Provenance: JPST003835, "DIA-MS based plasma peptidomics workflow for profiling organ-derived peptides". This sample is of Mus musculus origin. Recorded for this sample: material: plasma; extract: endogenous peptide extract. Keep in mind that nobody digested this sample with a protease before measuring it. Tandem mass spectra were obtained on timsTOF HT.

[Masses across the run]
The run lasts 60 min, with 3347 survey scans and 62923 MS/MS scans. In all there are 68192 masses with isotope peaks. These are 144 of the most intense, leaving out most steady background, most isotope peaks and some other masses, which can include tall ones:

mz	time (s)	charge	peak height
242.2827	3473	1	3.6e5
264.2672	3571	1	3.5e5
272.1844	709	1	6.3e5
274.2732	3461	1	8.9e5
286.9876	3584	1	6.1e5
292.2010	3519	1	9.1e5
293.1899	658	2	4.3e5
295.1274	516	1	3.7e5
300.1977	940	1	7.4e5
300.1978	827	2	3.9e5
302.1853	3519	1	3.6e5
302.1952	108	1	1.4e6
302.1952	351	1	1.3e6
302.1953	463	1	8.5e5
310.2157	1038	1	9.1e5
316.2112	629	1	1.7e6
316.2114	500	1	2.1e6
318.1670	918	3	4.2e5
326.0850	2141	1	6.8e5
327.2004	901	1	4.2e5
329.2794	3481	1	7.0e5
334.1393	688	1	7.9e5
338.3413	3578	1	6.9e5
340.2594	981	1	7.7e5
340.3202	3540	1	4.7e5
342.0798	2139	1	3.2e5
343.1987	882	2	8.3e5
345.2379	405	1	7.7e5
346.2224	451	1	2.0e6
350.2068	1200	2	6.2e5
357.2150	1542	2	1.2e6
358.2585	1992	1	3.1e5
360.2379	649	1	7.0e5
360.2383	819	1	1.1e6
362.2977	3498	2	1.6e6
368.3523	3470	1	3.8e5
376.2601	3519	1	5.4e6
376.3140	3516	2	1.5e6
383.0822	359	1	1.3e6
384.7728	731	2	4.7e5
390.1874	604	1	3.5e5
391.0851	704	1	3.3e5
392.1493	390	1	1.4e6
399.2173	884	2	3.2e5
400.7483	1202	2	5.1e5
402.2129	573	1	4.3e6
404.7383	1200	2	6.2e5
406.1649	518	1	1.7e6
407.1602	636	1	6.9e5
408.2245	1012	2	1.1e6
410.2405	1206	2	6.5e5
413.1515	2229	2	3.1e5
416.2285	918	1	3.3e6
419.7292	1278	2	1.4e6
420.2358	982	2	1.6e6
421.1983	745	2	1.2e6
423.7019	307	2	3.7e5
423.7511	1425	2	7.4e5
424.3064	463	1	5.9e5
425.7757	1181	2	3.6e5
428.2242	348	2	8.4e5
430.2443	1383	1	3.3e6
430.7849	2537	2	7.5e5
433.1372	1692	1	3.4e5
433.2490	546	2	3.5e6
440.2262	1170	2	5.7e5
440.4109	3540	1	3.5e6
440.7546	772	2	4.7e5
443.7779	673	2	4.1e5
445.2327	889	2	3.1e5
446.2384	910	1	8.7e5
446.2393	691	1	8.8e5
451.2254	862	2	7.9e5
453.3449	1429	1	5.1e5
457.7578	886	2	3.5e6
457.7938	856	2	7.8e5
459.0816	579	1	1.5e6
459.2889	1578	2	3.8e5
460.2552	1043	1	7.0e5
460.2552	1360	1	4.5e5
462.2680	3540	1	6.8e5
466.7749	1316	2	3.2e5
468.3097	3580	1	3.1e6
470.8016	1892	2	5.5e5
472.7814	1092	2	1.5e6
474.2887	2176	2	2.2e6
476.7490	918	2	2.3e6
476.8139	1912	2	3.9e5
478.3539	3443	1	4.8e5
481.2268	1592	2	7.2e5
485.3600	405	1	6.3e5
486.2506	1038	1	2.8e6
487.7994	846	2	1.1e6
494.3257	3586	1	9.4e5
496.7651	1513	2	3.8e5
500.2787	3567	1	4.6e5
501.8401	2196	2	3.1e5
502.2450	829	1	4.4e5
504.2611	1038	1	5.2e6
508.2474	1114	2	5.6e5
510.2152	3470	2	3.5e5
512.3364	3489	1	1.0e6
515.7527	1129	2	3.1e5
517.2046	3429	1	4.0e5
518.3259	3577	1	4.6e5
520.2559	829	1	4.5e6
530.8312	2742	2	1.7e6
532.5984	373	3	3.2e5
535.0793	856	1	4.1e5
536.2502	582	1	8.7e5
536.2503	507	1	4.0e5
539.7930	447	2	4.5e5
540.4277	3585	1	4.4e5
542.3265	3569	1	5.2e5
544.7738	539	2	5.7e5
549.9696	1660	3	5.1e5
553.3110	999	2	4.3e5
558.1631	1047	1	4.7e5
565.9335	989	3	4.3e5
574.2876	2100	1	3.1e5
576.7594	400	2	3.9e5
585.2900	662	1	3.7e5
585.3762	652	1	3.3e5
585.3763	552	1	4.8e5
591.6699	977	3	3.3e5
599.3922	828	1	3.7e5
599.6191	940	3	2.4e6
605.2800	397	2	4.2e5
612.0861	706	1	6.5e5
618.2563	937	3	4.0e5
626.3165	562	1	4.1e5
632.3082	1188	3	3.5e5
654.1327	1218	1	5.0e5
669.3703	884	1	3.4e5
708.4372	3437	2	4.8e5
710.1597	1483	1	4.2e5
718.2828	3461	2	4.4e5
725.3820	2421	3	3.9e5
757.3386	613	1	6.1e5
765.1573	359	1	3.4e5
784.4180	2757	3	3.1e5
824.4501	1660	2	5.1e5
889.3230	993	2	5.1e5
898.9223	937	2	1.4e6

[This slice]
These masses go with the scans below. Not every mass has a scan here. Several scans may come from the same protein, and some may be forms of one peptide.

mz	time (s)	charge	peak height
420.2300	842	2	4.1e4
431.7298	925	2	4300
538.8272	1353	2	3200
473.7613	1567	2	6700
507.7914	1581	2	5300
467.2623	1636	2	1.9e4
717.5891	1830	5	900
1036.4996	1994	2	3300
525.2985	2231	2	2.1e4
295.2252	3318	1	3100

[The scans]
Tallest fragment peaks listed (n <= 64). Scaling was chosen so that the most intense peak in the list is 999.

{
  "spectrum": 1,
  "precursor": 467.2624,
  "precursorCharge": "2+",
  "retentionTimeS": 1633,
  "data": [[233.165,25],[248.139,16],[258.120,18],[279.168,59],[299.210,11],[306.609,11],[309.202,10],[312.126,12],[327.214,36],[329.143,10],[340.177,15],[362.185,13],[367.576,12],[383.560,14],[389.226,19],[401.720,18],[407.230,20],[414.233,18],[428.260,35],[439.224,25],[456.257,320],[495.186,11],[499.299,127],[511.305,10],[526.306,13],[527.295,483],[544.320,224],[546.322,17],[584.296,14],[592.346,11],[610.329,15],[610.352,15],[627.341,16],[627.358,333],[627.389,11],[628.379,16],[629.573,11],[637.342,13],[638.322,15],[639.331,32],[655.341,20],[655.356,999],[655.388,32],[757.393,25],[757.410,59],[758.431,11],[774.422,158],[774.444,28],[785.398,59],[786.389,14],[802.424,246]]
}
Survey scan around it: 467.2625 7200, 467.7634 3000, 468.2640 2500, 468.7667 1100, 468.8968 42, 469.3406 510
Interpreted peaks:
ion	m/z
y2	279.168
y3	407.230
b3	327.214
b4	456.257
b5	527.295
b6	655.356
b7	802.424
b7^2	401.720
b3-H2O	309.202
b4-NH3	439.224
b6-H2O	637.342
b6-NH3	638.322
b7-NH3	785.398
a4	428.260
a5	499.299
a6	627.358
a7	774.422
ID: RGIEAQFL
Chance of being right: 98%
Alternative assignments: n/a

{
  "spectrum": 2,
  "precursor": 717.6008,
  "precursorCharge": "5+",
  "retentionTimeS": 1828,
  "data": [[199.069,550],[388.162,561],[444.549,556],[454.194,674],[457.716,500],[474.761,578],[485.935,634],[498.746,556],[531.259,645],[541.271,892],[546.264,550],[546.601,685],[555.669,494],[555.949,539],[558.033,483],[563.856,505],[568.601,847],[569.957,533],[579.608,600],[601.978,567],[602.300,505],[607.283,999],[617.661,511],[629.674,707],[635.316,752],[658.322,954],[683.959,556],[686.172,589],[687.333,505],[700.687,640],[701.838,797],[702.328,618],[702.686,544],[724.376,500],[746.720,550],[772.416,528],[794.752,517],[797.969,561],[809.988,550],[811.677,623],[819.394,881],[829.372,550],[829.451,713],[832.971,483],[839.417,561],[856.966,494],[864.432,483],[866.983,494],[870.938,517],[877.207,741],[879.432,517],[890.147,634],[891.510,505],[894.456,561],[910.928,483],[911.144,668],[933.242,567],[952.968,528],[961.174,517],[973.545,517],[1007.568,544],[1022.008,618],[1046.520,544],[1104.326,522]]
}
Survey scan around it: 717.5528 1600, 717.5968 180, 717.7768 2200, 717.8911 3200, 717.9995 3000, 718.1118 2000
Interpreted peaks: none
ID: unidentified

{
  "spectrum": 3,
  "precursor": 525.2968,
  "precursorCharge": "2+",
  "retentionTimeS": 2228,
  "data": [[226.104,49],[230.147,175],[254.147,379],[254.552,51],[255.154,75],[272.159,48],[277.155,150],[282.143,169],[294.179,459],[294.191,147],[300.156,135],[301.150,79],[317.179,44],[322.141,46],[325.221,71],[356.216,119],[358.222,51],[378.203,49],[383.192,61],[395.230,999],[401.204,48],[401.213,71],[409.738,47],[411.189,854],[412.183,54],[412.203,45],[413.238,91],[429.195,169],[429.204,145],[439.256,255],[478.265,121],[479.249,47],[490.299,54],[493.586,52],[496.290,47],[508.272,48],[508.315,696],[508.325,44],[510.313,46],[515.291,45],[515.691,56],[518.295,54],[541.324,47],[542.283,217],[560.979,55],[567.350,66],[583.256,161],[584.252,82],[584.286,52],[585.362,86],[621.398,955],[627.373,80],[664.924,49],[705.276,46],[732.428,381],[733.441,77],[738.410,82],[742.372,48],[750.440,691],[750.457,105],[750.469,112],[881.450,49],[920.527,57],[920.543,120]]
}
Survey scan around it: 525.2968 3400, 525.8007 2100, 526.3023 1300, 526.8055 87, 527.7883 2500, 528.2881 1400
Interpreted peaks:
ion	m/z
y2	294.179
y3	395.230
y4	508.315
y5	621.398
y6	750.440
y8	920.543
b3	300.156
b4	429.195
b5	542.283
y2-NH3	277.155
y3-NH3	378.203
y4-H2O	490.299
y6-H2O	732.428
b3-H2O	282.143
b4-H2O	411.189
b7-H2O	738.410
a3	272.159
a4	401.204
IEL internal	356.216
GIEL internal	413.238
ID: EGIELITKF
Chance of being right: 99%
Alternative assignments: n/a

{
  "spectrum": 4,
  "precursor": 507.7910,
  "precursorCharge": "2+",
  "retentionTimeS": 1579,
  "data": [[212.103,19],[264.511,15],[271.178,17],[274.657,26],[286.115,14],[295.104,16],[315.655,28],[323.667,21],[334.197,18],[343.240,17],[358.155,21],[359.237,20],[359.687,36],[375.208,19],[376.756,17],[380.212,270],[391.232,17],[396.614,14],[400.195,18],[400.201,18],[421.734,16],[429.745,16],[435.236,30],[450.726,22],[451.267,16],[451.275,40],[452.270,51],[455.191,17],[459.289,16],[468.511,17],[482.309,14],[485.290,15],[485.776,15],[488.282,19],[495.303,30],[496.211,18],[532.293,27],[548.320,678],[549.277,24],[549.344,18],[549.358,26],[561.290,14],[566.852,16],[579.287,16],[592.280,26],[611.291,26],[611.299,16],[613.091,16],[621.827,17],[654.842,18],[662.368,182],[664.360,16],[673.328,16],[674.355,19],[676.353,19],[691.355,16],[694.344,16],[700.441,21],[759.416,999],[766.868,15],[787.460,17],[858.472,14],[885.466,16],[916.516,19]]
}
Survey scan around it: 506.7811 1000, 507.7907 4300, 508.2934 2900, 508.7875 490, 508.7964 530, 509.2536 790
Interpreted peaks:
ion	m/z
y3	451.267
y4	548.320
y5	662.368
y6	759.416
y6^2	380.212
y7^2	429.745
y2-NH3	271.178
PN internal	212.103
ID: VGVPNPYRL
Chance of being right: 99%
Alternative assignments: n/a

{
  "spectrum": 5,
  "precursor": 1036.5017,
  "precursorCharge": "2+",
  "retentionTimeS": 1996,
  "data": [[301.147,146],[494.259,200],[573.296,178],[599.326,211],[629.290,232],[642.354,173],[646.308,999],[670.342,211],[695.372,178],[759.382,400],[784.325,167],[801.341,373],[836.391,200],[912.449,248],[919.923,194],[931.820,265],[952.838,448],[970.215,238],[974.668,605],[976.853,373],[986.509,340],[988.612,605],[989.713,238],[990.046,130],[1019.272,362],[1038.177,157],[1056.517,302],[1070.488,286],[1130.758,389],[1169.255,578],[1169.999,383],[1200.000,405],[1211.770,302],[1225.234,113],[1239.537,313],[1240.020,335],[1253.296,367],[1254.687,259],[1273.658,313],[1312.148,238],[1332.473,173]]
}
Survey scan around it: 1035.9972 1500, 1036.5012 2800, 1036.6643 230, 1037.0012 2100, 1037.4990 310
Interpreted peaks: none
ID: no confident match

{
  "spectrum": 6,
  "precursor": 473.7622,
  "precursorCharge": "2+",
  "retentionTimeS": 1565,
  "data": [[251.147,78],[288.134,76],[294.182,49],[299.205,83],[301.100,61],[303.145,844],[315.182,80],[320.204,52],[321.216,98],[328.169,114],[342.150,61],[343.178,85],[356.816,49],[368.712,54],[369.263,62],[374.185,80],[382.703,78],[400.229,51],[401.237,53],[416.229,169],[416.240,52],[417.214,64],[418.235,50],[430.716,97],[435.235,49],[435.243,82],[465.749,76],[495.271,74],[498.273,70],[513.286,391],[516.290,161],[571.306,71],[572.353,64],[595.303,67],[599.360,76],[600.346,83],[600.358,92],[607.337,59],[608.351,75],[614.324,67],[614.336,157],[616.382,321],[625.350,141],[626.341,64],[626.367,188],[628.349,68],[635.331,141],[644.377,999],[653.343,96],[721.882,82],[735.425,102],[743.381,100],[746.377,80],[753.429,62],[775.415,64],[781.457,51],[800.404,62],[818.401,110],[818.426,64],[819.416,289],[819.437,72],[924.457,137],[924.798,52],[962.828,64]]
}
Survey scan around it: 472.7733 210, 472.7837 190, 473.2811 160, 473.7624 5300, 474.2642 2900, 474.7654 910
Interpreted peaks:
ion	m/z
y2	303.145
y3	416.229
y4	513.286
y5	614.324
y7	818.426
b6	644.377
y4-H2O	495.271
y6-H2O	743.381
y7-H2O	800.404
b3-H2O	315.182
b4-NH3	417.214
b6-H2O	626.367
b7-NH3^2	382.703
a6	616.382
ID: KGFTPLHF
Chance of being right: 99%
Alternative assignments: n/a

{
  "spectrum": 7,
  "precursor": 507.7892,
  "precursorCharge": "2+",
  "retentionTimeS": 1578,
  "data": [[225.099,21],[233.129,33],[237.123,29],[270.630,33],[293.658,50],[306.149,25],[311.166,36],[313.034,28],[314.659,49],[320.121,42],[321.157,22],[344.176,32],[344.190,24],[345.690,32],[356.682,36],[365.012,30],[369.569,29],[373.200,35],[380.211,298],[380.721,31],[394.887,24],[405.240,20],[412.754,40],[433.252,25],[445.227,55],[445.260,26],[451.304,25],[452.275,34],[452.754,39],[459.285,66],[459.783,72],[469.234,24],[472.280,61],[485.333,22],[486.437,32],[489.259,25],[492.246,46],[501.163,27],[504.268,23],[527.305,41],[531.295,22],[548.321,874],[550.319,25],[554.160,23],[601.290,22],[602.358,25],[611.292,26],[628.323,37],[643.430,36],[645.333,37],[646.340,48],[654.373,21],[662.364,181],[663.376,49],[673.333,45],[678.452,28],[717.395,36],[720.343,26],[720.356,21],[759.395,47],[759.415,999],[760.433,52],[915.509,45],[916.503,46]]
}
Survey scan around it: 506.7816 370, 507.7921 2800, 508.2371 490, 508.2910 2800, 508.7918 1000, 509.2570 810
The same precursor as scan 4 and at about the same time. The peaks in common include scan 4's y4, y5, y6 and y6^2.
Interpreted peaks:
ion	m/z
y4	548.321
y5	662.364
y6	759.415
y6^2	380.211
y8	915.509
y4-NH3	531.295
y5-NH3	645.333
PNPYR internal	628.323
ID: VGVPNPYRL
Chance of being right: 99%
Alternative assignments: n/a

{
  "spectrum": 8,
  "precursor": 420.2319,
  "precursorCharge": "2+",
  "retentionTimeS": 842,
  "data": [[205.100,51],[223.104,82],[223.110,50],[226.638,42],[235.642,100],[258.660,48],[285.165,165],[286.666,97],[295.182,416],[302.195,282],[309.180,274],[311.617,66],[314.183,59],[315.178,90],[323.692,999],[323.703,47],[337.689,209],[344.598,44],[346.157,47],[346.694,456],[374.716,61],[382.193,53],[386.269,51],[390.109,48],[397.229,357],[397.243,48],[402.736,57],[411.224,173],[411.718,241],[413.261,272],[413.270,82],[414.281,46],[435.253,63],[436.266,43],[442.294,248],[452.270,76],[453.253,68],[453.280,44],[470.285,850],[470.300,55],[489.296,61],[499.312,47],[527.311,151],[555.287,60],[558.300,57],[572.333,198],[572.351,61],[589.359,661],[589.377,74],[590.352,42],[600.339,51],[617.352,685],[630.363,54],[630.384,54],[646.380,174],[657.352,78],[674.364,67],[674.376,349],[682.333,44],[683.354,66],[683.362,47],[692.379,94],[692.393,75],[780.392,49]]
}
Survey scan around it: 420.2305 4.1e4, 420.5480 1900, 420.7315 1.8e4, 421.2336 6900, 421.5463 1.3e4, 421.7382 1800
Interpreted peaks:
ion	m/z
y2	223.110
y5	555.287
y7	683.354
b3	285.165
b4	413.261
b5	470.285
b5^2	235.642
b6	617.352
b6^2	309.180
b7	674.376
b7^2	337.689
b5-H2O	452.270
b5-NH3	453.253
b5-H2O^2	226.638
b7-NH3	657.352
a6	589.359
a7	646.380
prec-H2O^2	411.224
prec-NH3^2	411.718
GAKG internal	314.183
ID: RGAKGFGF
Chance of being right: 95%
Alternative assignments: n/a

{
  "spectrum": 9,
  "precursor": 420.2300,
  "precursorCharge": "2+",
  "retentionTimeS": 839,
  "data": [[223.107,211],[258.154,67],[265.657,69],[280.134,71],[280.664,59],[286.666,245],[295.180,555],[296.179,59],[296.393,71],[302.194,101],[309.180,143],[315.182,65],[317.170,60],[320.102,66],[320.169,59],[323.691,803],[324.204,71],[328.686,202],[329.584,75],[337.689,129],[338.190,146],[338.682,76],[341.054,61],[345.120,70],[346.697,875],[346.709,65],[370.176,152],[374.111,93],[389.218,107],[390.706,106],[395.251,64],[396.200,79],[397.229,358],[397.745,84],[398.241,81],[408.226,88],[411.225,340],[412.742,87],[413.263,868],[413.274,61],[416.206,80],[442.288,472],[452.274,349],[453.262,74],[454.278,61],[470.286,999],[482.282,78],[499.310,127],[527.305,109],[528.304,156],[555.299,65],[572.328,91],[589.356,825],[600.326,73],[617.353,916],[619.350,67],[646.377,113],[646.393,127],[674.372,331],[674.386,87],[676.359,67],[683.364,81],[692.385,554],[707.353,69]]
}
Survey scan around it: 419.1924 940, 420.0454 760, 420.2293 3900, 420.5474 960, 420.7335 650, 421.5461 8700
Same precursor as scan 8 and at about the same time. Shared peaks include that scan's b5, b6, b6^2, b7, b7^2, y2, y5 and y7.
Interpreted peaks:
ion	m/z
y2	223.107
y3	370.176
y5	555.299
y7	683.364
b4	413.263
b5	470.286
b6	617.353
b6^2	309.180
b7	674.372
b7^2	337.689
b4-H2O	395.251
b5-H2O	452.274
b5-NH3	453.262
b6-NH3	600.326
b7-H2O^2	328.686
a5	442.288
a6	589.356
a7	646.377
prec-H2O^2	411.225
ID: RGAKGFGF
Chance of being right: 95%
Alternative assignments: RQKGFFG 5%
Different peptides fit this precursor.

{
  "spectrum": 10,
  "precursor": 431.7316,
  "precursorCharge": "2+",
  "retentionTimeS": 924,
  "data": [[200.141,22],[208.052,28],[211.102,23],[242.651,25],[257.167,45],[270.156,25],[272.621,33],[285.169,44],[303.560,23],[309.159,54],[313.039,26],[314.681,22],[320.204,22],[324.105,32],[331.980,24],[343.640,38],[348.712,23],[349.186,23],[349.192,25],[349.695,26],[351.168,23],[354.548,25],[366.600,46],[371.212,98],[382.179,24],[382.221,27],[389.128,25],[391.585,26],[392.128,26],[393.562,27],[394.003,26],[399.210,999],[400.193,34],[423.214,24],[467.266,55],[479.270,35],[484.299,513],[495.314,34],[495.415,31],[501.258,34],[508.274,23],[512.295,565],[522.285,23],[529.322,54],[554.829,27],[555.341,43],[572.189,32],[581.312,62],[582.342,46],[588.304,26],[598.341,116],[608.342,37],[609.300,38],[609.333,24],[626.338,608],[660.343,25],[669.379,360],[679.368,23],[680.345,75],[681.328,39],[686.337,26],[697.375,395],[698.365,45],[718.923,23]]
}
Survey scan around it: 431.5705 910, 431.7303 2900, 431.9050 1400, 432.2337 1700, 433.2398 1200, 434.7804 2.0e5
Interpreted peaks:
ion	m/z
y3	351.168
b3	285.169
b4	399.210
b5	512.295
b6	626.338
b7	697.375
b7^2	349.192
b7-H2O	679.368
b7-NH3	680.345
a5	484.299
a6	598.341
a7	669.379
prec-NH3^2	423.214
ID: RGANINAF
Chance of being right: 95%
Alternative assignments: n/a

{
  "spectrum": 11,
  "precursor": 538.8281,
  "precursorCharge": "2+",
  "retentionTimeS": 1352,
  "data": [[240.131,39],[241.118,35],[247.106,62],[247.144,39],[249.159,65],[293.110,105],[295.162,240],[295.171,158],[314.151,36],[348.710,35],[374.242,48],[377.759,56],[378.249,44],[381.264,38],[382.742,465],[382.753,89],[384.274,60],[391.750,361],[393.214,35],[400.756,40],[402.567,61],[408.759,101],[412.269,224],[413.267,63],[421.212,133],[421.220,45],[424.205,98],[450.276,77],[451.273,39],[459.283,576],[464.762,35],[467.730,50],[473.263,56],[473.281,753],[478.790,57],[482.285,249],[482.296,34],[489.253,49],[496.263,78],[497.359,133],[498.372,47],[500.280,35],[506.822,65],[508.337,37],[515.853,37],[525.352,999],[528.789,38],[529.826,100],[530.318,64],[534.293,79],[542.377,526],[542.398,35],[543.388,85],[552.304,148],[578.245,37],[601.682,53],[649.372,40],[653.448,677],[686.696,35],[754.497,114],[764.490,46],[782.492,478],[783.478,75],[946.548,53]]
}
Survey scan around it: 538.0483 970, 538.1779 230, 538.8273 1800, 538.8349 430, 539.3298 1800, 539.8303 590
Interpreted peaks:
ion	m/z
y2	295.162
y3	424.205
y4	552.304
b4	412.269
b5	525.352
b6	653.448
b7	782.492
b7^2	391.750
b8^2	473.281
y4-H2O	534.293
b7-H2O	764.490
b7-H2O^2	382.742
b8-NH3^2	464.762
a4	384.274
a5	497.359
a7	754.497
prec-H2O^2	529.826
prec-NH3^2	530.318
KEY internal	421.212
ID: RGVVLKEYL
Chance of being right: 99%
Alternative assignments: n/a

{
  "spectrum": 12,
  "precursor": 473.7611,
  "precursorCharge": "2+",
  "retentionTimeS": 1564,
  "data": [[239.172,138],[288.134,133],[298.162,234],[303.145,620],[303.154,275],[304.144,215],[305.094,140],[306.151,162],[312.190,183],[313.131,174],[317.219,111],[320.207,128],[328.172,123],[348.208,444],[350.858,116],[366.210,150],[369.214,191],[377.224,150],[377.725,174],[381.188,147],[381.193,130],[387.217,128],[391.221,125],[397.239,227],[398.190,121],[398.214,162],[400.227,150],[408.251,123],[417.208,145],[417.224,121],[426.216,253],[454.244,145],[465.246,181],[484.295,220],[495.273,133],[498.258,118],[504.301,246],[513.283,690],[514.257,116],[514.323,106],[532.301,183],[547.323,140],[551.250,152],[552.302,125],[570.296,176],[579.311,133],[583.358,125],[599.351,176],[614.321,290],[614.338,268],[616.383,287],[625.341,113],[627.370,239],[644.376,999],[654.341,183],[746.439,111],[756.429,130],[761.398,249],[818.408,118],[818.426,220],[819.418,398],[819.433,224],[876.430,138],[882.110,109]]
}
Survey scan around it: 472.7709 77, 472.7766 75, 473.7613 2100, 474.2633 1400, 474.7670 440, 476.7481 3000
Same precursor as scan 6 and at about the same time. Recurring here: scan 6's b6, y2, y4, y5 and y7.
Interpreted peaks:
ion	m/z
y2	303.145
y4	513.283
y5	614.338
y6	761.398
y7	818.426
b6	644.376
b7^2	391.221
y4-H2O	495.273
b4-NH3	417.208
a6	616.383
prec-NH3^2	465.246
TPL internal	312.190
y7 isotope	819.433
ID: KGFTPLHF
Chance of being right: 99%
Alternative assignments: n/a

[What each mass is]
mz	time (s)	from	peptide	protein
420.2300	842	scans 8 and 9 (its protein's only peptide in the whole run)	RGAKGFGF	Magi1 (rests on one peptide)
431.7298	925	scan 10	RGANINAF	Ankrd28
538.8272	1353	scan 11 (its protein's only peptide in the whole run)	RGVVLKEYL	Clcn1 (or a close relative) (rests on one peptide)
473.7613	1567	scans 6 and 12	KGFTPLHF	Ankrd28
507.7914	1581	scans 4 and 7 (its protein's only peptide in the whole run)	VGVPNPYRL	Tmem131 (rests on one peptide)
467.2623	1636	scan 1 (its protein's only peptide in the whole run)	RGIEAQFL	Smurf1 (or a close relative) (rests on one peptide)
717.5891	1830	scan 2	not assigned	-
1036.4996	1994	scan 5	not assigned	-
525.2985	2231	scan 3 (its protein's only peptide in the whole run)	EGIELITKF	Cdk17 (rests on one peptide)
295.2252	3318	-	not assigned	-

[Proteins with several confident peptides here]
- Scans 6, 10 and 12: 2 peptides of Serine/threonine-protein phosphatase 6 regulatory ankyrin repeat subunit A (Ankrd28, Q505D1). These scans cover residues 162-169 and 271-278 of its 1053 residues.